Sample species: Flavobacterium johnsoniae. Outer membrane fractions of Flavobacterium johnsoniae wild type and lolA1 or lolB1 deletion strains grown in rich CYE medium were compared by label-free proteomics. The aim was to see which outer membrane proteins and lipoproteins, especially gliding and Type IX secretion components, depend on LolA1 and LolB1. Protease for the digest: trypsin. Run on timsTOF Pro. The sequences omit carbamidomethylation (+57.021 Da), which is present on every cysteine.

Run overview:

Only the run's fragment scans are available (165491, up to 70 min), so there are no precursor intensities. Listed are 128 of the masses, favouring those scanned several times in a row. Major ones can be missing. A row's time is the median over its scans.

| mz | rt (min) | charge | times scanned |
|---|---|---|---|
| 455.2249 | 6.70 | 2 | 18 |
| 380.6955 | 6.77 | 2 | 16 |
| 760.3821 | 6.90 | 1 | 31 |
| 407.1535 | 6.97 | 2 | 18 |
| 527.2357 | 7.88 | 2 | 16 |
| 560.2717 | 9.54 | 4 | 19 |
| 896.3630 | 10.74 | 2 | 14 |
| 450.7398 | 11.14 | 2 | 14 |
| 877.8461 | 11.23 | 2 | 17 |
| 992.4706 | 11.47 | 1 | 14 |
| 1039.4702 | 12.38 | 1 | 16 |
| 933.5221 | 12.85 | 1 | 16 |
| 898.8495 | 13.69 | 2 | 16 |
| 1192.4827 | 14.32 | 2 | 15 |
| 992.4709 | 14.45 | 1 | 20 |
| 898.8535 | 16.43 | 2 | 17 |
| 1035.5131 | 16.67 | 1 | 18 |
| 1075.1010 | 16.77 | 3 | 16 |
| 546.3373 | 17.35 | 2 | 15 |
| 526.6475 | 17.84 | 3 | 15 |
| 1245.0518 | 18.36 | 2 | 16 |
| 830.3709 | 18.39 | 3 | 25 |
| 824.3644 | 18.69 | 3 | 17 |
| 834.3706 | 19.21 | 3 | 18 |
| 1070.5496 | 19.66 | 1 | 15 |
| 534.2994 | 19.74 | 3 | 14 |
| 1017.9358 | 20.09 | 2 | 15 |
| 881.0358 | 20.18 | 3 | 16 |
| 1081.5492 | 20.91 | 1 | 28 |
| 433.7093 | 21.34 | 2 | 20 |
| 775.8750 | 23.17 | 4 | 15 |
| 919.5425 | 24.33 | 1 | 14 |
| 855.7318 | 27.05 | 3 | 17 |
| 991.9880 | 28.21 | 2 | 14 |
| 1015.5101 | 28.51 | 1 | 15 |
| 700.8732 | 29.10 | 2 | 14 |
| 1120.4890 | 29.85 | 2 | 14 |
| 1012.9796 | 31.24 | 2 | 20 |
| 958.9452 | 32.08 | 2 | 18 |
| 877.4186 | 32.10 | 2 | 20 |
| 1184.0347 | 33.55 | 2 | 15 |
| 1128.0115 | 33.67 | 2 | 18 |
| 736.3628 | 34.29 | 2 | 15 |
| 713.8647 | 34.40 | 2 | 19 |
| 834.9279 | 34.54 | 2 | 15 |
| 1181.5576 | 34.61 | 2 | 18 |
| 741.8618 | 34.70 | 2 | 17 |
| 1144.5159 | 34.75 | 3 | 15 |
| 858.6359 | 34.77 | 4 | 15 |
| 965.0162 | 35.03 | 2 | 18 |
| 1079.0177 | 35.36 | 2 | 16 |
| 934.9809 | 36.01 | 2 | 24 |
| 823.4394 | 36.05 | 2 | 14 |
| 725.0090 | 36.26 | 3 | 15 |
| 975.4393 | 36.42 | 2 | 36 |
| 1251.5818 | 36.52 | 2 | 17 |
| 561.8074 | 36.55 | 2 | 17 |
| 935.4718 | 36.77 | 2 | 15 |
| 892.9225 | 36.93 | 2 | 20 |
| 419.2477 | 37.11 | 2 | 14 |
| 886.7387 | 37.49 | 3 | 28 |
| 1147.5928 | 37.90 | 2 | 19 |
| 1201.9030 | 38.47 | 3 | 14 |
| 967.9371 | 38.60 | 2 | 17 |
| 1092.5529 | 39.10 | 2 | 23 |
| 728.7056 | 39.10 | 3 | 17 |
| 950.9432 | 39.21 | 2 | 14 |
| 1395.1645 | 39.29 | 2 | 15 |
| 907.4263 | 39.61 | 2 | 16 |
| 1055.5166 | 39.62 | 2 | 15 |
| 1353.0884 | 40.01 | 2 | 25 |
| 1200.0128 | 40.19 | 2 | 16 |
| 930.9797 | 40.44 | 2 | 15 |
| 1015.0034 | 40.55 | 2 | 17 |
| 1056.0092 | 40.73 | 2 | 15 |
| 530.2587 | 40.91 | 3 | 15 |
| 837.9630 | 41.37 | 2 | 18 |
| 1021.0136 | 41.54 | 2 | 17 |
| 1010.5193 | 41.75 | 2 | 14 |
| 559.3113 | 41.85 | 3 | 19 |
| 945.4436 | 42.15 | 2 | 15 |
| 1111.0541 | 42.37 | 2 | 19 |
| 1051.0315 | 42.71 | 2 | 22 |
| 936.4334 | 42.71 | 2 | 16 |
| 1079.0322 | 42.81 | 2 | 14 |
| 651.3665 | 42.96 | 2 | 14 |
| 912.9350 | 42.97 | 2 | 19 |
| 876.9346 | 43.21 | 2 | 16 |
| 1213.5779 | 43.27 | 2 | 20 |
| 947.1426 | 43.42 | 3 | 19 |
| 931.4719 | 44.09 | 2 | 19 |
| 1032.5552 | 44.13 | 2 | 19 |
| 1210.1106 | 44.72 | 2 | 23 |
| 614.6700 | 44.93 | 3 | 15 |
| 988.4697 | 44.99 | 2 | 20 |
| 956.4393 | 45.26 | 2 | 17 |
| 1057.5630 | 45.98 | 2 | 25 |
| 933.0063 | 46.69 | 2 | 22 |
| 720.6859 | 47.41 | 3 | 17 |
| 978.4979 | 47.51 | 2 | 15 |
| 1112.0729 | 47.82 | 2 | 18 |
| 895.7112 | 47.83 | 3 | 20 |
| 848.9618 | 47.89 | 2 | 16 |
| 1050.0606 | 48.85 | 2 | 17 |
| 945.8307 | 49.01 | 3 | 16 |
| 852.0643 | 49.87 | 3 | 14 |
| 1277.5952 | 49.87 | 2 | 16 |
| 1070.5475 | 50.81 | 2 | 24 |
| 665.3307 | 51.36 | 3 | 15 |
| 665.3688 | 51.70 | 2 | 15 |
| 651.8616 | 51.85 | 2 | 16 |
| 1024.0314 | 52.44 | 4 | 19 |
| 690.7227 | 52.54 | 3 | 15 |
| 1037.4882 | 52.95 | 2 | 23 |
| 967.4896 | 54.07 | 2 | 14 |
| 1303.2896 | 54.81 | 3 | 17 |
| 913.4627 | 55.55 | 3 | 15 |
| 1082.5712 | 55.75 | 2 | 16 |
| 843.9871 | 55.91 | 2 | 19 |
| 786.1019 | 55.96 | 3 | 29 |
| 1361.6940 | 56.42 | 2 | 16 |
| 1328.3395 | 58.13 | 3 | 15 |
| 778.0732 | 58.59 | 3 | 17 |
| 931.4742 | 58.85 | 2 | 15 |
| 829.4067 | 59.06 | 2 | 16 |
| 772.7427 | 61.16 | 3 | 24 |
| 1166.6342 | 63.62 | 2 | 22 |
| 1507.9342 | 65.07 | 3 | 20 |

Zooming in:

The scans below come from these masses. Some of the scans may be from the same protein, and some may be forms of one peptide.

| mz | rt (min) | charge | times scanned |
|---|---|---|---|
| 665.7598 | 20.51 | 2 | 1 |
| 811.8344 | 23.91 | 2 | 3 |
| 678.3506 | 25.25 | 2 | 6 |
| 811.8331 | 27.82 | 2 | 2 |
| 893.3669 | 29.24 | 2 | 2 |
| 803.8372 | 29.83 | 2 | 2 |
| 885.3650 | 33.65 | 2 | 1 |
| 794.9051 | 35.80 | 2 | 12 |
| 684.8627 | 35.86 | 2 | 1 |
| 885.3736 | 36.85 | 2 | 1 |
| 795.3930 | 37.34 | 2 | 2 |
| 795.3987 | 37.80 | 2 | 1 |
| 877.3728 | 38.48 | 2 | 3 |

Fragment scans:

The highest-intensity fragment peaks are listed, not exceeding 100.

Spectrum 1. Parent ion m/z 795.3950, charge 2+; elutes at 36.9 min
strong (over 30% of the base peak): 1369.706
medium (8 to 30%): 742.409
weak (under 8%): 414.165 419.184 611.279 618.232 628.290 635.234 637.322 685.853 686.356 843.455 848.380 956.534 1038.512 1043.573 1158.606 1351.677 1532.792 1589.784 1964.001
Peaks accounted for: y3 +EDR at 419.184 | y6 +PII at 742.409 | y7 +T at 843.455 | y8 +L at 956.534 | y9 +S at 1043.573 | y10 +N[Deamidated] at 1158.606 | y12 +PN at 1369.706 | b8 at 848.380 | y12-H2O at 1351.677 | parent at 1589.784 | int(PNN[Deamidated]S) at 414.165 | int(PNN[Deamidated]SLT) at 628.290
Peptide: GYPNN[Deamidated]SLTPIIEDR (good, 90%); or GYPN[Deamidated]NSLTPIIEDR (speculative, 10%)
Positional isomers that this scan does not fully resolve.
From: Surface antigen (D15) (Fjoh_1690, A5FJ90)

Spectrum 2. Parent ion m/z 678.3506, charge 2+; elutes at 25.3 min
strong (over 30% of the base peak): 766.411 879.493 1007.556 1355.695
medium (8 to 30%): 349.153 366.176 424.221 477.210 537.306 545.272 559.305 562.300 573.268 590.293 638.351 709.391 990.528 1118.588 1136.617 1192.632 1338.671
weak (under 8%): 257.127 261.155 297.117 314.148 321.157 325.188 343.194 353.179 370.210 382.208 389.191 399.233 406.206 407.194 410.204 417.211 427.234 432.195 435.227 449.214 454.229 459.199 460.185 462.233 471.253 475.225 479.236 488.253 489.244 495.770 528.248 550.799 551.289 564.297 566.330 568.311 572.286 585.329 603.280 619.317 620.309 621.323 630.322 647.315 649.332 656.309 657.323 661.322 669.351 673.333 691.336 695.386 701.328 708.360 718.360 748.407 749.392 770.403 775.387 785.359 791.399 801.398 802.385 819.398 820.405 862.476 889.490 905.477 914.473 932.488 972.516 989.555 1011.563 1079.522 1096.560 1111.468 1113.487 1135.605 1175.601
Peaks accounted for: y2 +NK at 261.155 | y3 +Y at 424.221 | y4 +I at 537.306 | y5 +T at 638.351 | y6 +A at 709.391 | y7 +G at 766.411 | y8 +I at 879.493 | y9 +Q at 1007.556 | y10 +Q at 1135.605 | y10++ at 568.311 | y11 +G at 1192.632 | b3 +YGQ at 349.153 | b4 +Q at 477.210 | b5 +I at 590.293 | b6 +G at 647.315 | b7 +A at 718.360 | b8 +T at 819.398 | b9 +I at 932.488 | y3-H2O at 406.206 | y3-NH3 at 407.194 | y5-NH3 at 621.323 | y7-H2O at 748.407 | y7-NH3 at 749.392 | y8-NH3 at 862.476 | y9-H2O at 989.555 | y9-NH3 at 990.528 | y9-NH3++ at 495.770 | y10-NH3 at 1118.588 | y10-H2O++ at 559.305 | y11-NH3 at 1175.601 | b4-H2O at 459.199 | b4-NH3 at 460.185 | b5-H2O at 572.286 | b5-NH3 at 573.268 | b7-NH3 at 701.328 | b8-H2O at 801.398 | b8-NH3 at 802.385 | b9-H2O at 914.473 | a3 at 321.157 | a4 at 449.214 | a5 at 562.300 | a6 at 619.317 | parent-H2O++ at 669.351 | parent at 1355.695 | int(QQ) at 257.127 | int(GQQ) at 314.148 | int(QQI) at 370.210 | int(GQQI) at 427.234
Peptide: YGQQIGATIYNK (firm, 99%)
From: Surface antigen (D15) (Fjoh_1690, A5FJ90)

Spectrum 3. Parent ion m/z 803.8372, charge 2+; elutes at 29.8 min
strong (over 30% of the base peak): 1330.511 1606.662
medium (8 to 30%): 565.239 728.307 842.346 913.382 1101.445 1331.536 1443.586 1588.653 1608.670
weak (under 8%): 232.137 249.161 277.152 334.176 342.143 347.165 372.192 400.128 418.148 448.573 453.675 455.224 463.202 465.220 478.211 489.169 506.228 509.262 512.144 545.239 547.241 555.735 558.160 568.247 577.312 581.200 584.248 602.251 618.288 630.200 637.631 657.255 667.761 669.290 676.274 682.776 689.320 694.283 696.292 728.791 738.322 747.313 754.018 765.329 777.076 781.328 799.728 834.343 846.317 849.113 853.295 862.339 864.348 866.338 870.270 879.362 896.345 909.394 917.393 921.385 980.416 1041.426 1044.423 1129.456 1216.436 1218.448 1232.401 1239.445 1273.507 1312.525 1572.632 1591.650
Peaks accounted for: y2 +GR at 232.137 | y3 +D at 347.165 | y4 +M at 478.211 | y5 +S at 565.239 | y6 +Y at 728.307 | y7 +N at 842.346 | y8 +A at 913.382 | y9 +M at 1044.423 | y10 +G at 1101.445 | y12 +GD at 1273.507 | y13 +G at 1330.511 | y14 +L at 1443.586 | b2 +YL at 277.152 | b3 +G at 334.176 | b5 +GD at 506.228 | b7 +GM at 694.283 | b8 +A at 765.329 | b9 +N at 879.362 | b11 +YS at 1129.456 | y8-NH3 at 896.345 | y13-H2O at 1312.525 | y13-NH3++ at 657.255 | b6-H2O at 545.239 | b7-H2O at 676.274 | b8-H2O at 747.313 | b9-NH3 at 862.339 | a2 at 249.161 | parent at 1606.662
Peptide: YLGGDGMANYSMDGR (firm, 99%)
From: Surface antigen (D15) (Fjoh_1690, A5FJ90)

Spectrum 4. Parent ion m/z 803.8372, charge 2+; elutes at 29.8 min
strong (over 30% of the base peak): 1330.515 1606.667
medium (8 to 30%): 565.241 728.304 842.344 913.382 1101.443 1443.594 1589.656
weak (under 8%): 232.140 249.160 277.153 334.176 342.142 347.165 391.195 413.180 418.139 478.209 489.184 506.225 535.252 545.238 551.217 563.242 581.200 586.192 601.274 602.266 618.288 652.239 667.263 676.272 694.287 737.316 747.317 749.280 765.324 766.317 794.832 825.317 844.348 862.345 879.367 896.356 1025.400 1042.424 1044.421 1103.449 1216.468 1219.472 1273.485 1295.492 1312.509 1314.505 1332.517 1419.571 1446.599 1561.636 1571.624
The same precursor as scan 3 and at about the same time. Shared peaks include scan 3's y6, y7, y8, y9, y10, y12, y13 and y14.
Peaks accounted for: y2 +GR at 232.140 | y3 +D at 347.165 | y4 +M at 478.209 | y5 +S at 565.241 | y6 +Y at 728.304 | y7 +N at 842.344 | y8 +A at 913.382 | y9 +M at 1044.421 | y10 +G at 1101.443 | y10++ at 551.217 | y11 +D at 1216.468 | y12 +G at 1273.485 | y13 +G at 1330.515 | y14 +L at 1443.594 | b2 +YL at 277.153 | b3 +G at 334.176 | b4 +G at 391.195 | b5 +D at 506.225 | b6 +G at 563.242 | b7 +M at 694.287 | b8 +A at 765.324 | b9 +N at 879.367 | b10 +Y at 1042.424 | y7-NH3 at 825.317 | y8-NH3 at 896.356 | y13-H2O at 1312.509 | b6-H2O at 545.238 | b7-H2O at 676.272 | b8-H2O at 747.317 | b9-NH3 at 862.345 | b10-NH3 at 1025.400 | a2 at 249.160 | a6 at 535.252 | parent-H2O++ at 794.832 | parent at 1606.667
Peptide: YLGGDGMANYSMDGR (firm, 99%)
From: Surface antigen (D15) (Fjoh_1690, A5FJ90)

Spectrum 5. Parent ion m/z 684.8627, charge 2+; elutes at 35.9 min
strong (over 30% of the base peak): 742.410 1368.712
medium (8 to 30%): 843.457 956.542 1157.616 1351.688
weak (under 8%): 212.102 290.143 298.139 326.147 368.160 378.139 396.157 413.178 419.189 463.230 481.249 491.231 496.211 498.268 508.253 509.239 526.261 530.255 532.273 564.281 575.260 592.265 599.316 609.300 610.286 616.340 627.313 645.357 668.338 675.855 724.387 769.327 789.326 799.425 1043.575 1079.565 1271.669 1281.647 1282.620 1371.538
Relative to scan 1, this peptide measures about 221.06 Da lighter. Recurring here: scan 1's y3, y6, y7, y8 and y9. Shifted by that mass: scan 1's b8 to 627.313 (b6 here).
Peaks accounted for: y2 +DR at 290.143 | y3 +E at 419.189 | y4 +I at 532.273 | y5 +I at 645.357 | y6 +P at 742.410 | y7 +T at 843.457 | y8 +L at 956.542 | y9 +S at 1043.575 | y10 +N at 1157.616 | y11 +N at 1271.669 | b2 +PN at 212.102 | b3 +N at 326.147 | b4 +S at 413.178 | b5 +L at 526.261 | b6 +T at 627.313 | b10 at 1079.565 | b5-H2O at 508.253 | b5-NH3 at 509.239 | b6-H2O at 609.300 | b6-NH3 at 610.286 | a5 at 498.268 | a6 at 599.316 | parent-H2O++ at 675.855 | parent at 1368.712
Peptide: PNNSLTPIIEDR (firm, 99%)
From: Surface antigen (D15) (Fjoh_1690, A5FJ90)

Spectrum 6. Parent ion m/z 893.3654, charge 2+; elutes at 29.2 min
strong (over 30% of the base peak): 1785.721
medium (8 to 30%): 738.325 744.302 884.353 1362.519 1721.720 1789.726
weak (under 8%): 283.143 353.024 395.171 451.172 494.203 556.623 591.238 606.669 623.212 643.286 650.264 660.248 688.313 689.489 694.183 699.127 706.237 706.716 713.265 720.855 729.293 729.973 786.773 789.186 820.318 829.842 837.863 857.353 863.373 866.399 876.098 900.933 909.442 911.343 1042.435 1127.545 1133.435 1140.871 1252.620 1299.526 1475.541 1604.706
Peaks accounted for: y4 at 494.203 | y6 +YS at 744.302 | y10 at 1133.435 | y13 +GGD at 1362.519 | b8 at 857.353 | b10 +AN at 1042.435 | y14-H2O++ at 729.293 | a2 at 283.143 | parent-H2O++ at 884.353 | parent at 1785.721
Peptide: FYLGGDGM[Oxidation]ANYSM[Oxidation]DGR (good, 90%)
From: Surface antigen (D15) (Fjoh_1690, A5FJ90)

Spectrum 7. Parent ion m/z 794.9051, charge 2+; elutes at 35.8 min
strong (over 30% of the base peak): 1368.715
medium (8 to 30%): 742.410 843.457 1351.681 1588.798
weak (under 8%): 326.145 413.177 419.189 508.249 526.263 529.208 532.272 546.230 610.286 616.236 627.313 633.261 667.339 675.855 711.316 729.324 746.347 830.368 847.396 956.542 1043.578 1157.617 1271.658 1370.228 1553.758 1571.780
Compared with scan 1, the neutral mass is about 0.98 Da lighter. Recurring here: that scan's y3, y6, y7, y8 and y9. Moved by the same mass: that scan's b8 to 847.396, y10 to 1157.617, y12 to 1368.715.
Peaks accounted for: y3 +EDR at 419.189 | y4 +I at 532.272 | y6 +PI at 742.410 | y7 +T at 843.457 | y8 +L at 956.542 | y9 +S at 1043.578 | y10 +N at 1157.617 | y11 +N at 1271.658 | y12 +P at 1368.715 | b5 at 546.230 | b6 +S at 633.261 | b7 +L at 746.347 | b8 +T at 847.396 | y12-NH3 at 1351.681 | y12-H2O++ at 675.855 | b5-NH3 at 529.208 | b6-NH3 at 616.236 | b7-NH3 at 729.324 | b8-NH3 at 830.368 | parent at 1588.798 | int(PNN) at 326.145 | int(PNNS) at 413.177 | int(PNNSL) at 526.263 | int(PNNSLT) at 627.313
Peptide: GYPNNSLTPIIEDR (firm, 99%)
From: Surface antigen (D15) (Fjoh_1690, A5FJ90)

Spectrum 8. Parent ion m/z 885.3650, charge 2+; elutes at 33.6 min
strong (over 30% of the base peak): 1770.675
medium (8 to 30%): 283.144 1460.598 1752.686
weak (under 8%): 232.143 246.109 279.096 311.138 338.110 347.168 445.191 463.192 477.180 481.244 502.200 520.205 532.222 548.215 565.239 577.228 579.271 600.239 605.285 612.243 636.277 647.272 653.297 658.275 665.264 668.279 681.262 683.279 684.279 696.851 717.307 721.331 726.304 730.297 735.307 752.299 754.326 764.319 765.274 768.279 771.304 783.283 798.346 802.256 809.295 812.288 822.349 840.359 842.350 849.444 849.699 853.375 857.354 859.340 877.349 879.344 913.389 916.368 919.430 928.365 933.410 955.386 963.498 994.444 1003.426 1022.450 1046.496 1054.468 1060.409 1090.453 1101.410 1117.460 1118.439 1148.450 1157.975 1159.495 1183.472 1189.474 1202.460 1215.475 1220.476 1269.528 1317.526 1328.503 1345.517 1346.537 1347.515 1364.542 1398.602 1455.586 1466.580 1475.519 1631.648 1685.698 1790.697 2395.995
Compared with scan 3, the neutral mass is about 163.06 Da heavier. The peaks in common include that scan's y2, y3, y5, y7 and y8. Shifted by that mass: scan 3's b7 to 857.354 (b8 here).
Peaks accounted for: y2 +GR at 232.143 | y3 +D at 347.168 | y5 +SM at 565.239 | y7 +NY at 842.350 | y8 +A at 913.389 | y9 +M[Oxidation] at 1060.409 | y10 +G at 1117.460 | y14++ at 730.297 | b2 +FY at 311.138 | b4 +LG at 481.244 | b6 +GD at 653.297 | b8 +GM[Oxidation] at 857.354 | y5-NH3 at 548.215 | y13-H2O at 1328.503 | a2 at 283.144 | parent-CH4SO++ at 853.375
Peptide: FYLGGDGM[Oxidation]ANYSMDGR (good, 90%)
From: Surface antigen (D15) (Fjoh_1690, A5FJ90)

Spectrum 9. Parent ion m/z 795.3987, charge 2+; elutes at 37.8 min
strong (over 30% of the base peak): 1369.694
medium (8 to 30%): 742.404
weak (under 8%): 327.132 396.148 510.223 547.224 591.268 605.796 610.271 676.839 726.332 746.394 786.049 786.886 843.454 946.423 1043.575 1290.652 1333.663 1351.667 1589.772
Peaks accounted for: y6 at 742.404 | y7 +T at 843.454 | y9 +SL at 1043.575 | y12 +PN[Deamidated]N at 1369.694 | b5 at 547.224 | y12-H2O at 1351.667 | y12-NH3++ at 676.839 | parent-NH3++ at 786.886 | parent at 1589.772 | int(PN[Deamidated]N) at 327.132
Peptide: GYPN[Deamidated]NSLTPIIEDR (tentative, 40%); or GYPNN[Deamidated]SLTPIIEDR (speculative, 35%)
Positional isomers that this scan does not fully resolve.
From: Surface antigen (D15) (Fjoh_1690, A5FJ90), if the peptide is right

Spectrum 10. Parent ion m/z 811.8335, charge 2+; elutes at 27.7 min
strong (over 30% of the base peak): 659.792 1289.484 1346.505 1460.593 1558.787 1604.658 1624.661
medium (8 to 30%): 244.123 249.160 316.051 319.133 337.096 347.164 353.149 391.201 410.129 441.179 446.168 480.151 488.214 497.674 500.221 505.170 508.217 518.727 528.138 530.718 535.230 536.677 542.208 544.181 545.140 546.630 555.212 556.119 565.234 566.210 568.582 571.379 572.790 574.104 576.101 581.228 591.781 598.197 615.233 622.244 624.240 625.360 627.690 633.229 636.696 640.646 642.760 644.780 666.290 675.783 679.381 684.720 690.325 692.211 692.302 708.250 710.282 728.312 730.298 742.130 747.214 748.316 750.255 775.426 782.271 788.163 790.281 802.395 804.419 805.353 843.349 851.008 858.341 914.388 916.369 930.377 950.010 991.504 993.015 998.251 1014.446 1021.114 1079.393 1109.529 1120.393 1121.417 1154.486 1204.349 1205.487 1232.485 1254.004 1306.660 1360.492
Relative to scan 3, the neutral mass is about 15.99 Da heavier. Recurring here: scan 3's y3, y5 and y6. Moved by the same mass: that scan's b7 to 710.282, y12 to 1289.484, y13 to 1346.505.
Peaks accounted for: y3 +DGR at 347.164 | y5 +SM at 565.234 | y6 +Y at 728.312 | y9++ +M[Oxidation]AN at 530.718 | y11 +DG at 1232.485 | y12 +G at 1289.484 | y13 +G at 1346.505 | y14++ +L at 730.298 | b4 at 391.201 | b7 +DGM[Oxidation] at 710.282 | b5-H2O at 488.214 | a2 at 249.160
Peptide: YLGGDGM[Oxidation]ANYSMDGR (good, 85%); or YLGGDGMANYSM[Oxidation]DGR (speculative, 10%)
Positional isomers that this scan does not fully resolve.
From: Surface antigen (D15) (Fjoh_1690, A5FJ90)

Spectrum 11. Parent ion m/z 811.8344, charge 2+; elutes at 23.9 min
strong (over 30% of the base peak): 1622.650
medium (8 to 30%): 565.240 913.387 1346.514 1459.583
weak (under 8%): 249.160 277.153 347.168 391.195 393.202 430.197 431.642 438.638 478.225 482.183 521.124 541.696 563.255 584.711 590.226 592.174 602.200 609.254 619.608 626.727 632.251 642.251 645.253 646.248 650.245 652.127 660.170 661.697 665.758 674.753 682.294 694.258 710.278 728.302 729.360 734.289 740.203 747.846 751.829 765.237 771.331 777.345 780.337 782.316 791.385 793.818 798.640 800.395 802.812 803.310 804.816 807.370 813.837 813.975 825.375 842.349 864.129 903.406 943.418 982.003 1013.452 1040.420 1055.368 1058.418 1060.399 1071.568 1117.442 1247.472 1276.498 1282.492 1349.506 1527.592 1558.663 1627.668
The same precursor as scan 10, but 4 min earlier. Recurring here: scan 10's b4, b7, y3, y5, y6 and y13.
Peaks accounted for: y3 +DGR at 347.168 | y5 +SM at 565.240 | y6 +Y at 728.302 | y7 +N at 842.349 | y8 +A at 913.387 | y9 +M[Oxidation] at 1060.399 | y10 +G at 1117.442 | y12++ +GD at 645.253 | y13 +G at 1346.514 | y14 +L at 1459.583 | b2 +YL at 277.153 | b4 +GG at 391.195 | b6 +DG at 563.255 | b7 +M[Oxidation] at 710.278 | b10 +ANY at 1058.418 | b12 +SM at 1276.498 | b10-H2O at 1040.420 | a2 at 249.160 | parent-H2O++ at 802.812 | parent-NH3++ at 803.310 | parent at 1622.650
Peptide: YLGGDGM[Oxidation]ANYSMDGR (firm, 99%)
From: Surface antigen (D15) (Fjoh_1690, A5FJ90)

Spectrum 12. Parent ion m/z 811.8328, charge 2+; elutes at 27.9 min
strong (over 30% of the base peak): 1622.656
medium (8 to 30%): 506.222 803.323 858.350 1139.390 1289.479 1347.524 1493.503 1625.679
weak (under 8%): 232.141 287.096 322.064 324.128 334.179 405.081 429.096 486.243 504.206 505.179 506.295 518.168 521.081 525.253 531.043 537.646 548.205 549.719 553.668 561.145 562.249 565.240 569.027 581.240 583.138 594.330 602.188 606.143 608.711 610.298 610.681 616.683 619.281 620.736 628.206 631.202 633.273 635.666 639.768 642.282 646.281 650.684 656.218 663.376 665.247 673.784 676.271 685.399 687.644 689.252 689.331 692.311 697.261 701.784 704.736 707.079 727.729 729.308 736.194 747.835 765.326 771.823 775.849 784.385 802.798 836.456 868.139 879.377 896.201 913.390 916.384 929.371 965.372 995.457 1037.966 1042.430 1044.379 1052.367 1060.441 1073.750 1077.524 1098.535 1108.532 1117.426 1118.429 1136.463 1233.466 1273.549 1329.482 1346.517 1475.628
Compared with scan 3, the neutral mass is about 15.99 Da heavier. Recurring here: that scan's b3, b5, b8, b9 and y2. Shifted by that mass: scan 3's y5 to 581.240, y7 to 858.350, y8 to 929.371, y10 to 1117.426, y12 to 1289.479.
Peaks accounted for: y2 +GR at 232.141 | y5 +SM[Oxidation]D at 581.240 | y7 +NY at 858.350 | y8 +A at 929.371 | y10 +GM at 1117.426 | y12 +GD at 1289.479 | y13 +G at 1346.517 | b3 +YLG at 334.179 | b5 +GD at 506.222 | b8 +GMA at 765.326 | b9 +N at 879.377 | b10 +Y at 1042.430 | y13-NH3 at 1329.482 | y13-NH3++ at 665.247 | b7-H2O at 676.271 | parent-NH3++ at 803.323 | parent at 1622.656 | y10 M+1 at 1118.429
Peptide: YLGGDGMANYSM[Oxidation]DGR (firm, 99%)
From: Surface antigen (D15) (Fjoh_1690, A5FJ90)

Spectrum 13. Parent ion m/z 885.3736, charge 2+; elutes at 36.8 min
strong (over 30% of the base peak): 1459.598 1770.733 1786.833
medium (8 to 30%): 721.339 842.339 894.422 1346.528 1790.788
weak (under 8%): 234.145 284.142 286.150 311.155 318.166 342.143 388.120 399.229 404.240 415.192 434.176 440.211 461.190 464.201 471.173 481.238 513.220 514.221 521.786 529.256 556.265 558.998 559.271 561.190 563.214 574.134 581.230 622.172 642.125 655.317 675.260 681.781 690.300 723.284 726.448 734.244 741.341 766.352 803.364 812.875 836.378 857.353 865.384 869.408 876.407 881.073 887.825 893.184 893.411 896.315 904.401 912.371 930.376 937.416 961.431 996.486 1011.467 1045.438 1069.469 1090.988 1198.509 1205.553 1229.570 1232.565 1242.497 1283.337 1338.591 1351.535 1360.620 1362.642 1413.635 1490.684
Same precursor as scan 8, but 3 min later. Recurring here: that scan's b4, b8 and y7.
Peaks accounted for: y7 at 842.339 | y13 at 1346.528 | y14 +L at 1459.598 | b4 at 481.238 | b8 at 857.353 | y4-NH3 at 461.190
Peptide: FYLGGDGM[Oxidation]ANYSMDGR (fair, 80%); or FYLGGDGMANYSM[Oxidation]DGR (speculative, 10%)
Positional isomers that this scan does not fully resolve.
From: Surface antigen (D15) (Fjoh_1690, A5FJ90)

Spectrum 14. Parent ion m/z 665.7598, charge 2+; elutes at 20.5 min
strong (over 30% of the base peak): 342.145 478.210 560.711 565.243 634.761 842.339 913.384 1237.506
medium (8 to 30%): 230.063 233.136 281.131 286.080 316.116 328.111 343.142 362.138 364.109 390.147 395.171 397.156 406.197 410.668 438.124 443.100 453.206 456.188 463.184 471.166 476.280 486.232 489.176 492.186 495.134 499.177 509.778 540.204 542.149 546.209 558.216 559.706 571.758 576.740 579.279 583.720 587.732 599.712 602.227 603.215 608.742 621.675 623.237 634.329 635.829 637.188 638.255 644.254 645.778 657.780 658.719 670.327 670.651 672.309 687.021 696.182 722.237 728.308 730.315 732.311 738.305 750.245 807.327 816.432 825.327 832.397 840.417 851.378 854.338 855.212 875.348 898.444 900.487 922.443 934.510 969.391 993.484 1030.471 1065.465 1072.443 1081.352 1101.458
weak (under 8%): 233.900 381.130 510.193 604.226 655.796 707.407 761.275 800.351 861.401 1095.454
Against scan 3, the neutral mass is about 276.15 Da lighter. Shared peaks include that scan's y4, y5, y6, y7, y8 and y10. Shifted by that mass: scan 3's b8 to 489.176 (b6 here), b9 to 603.215 (b7 here).
Peaks accounted for: y4 at 478.210 | y5 +S at 565.243 | y6 +Y at 728.308 | y7 +N at 842.339 | y8 +A at 913.384 | y10 +GM at 1101.458 | y11++ +D at 608.742 | b6 at 489.176 | b7 +N at 603.215 | y7-NH3 at 825.327 | b6-H2O at 471.166
Peptide: GGDGMANYSMDGR (firm, 99%)
From: Surface antigen (D15) (Fjoh_1690, A5FJ90)

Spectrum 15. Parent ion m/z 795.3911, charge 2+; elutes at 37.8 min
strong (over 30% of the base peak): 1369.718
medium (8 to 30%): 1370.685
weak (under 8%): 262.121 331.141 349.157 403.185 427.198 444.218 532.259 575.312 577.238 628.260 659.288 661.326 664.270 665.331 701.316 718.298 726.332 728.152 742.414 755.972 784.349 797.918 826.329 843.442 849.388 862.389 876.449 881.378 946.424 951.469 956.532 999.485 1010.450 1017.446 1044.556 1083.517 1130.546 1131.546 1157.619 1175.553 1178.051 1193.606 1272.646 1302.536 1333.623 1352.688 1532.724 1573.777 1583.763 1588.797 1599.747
Peaks accounted for: nothing assigned
Peptide: not identified

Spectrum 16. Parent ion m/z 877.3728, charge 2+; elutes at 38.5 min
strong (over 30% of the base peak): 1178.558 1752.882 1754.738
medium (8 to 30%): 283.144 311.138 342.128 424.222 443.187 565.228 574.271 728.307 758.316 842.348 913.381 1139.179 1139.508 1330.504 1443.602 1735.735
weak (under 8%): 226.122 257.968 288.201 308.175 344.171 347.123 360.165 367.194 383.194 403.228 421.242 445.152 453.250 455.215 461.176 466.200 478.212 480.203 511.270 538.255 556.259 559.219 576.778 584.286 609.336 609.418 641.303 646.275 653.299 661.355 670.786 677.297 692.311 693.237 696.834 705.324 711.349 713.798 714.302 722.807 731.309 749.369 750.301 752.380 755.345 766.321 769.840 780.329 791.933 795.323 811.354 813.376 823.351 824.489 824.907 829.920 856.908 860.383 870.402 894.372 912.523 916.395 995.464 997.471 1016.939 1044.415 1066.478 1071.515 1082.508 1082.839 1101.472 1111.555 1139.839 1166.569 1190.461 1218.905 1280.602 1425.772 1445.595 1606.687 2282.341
Against scan 8, this peptide measures about 15.98 Da lighter. The peaks in common include scan 8's b2, b6, y7 and y8. Moved by the same mass: scan 8's y9 to 1044.415.
Peaks accounted for: y4 at 478.212 | y6 +YS at 728.307 | y7 +N at 842.348 | y8 +A at 913.381 | y9 +M at 1044.415 | y13 at 1330.504 | y14 +L at 1443.602 | y15 +Y at 1606.687 | b2 +FY at 311.138 | b3 +L at 424.222 | b6 +GGD at 653.299 | y4-NH3 at 461.176 | y14-NH3++ at 713.798 | y15-NH3++ at 795.323 | b7-H2O at 692.311 | b8-H2O at 823.351 | b9-H2O at 894.372 | a2 at 283.144
Peptide: FYLGGDGMANYSMDGR (firm, 99%)
From: Surface antigen (D15) (Fjoh_1690, A5FJ90)

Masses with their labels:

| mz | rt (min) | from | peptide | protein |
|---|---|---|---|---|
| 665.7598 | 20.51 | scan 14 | GGDGMANYSMDGR | Surface antigen (D15) (A5FJ90) |
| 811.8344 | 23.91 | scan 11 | YLGGDGM[Oxidation]ANYSMDGR | Surface antigen (D15) (A5FJ90) |
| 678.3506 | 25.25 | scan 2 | YGQQIGATIYNK | Surface antigen (D15) (A5FJ90) |
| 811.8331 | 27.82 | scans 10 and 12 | YLGGDGMANYSM[Oxidation]DGR | Surface antigen (D15) (A5FJ90) |
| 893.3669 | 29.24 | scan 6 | FYLGGDGM[Oxidation]ANYSM[Oxidation]DGR | Surface antigen (D15) (A5FJ90) |
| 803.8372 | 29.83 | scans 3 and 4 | YLGGDGMANYSMDGR | Surface antigen (D15) (A5FJ90) |
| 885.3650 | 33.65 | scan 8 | FYLGGDGM[Oxidation]ANYSMDGR | Surface antigen (D15) (A5FJ90) |
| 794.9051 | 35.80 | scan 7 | GYPNNSLTPIIEDR | Surface antigen (D15) (A5FJ90) |
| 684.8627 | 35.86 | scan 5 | PNNSLTPIIEDR | Surface antigen (D15) (A5FJ90) |
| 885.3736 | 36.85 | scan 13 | FYLGGDGM[Oxidation]ANYSMDGR (site uncertain) | Surface antigen (D15) (A5FJ90) |
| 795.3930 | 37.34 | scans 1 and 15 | GYPNN[Deamidated]SLTPIIEDR (site uncertain) | Surface antigen (D15) (A5FJ90) |
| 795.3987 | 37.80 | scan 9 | GYPN[Deamidated]NSLTPIIEDR (only a guess) | Surface antigen (D15) (A5FJ90), if the peptide is right |
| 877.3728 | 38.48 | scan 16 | FYLGGDGMANYSMDGR | Surface antigen (D15) (A5FJ90) |

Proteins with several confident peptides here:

- Scans 1, 2, 3, 4, 5, 6, 7, 8, 10, 11, 12, 13, 14 and 16: 6 peptides of Surface antigen (D15) (Fjoh_1690, A5FJ90). These scans cover residues 759-774, 781-794 and 799-810 of its 900 residues. Scan 9 may belong here too.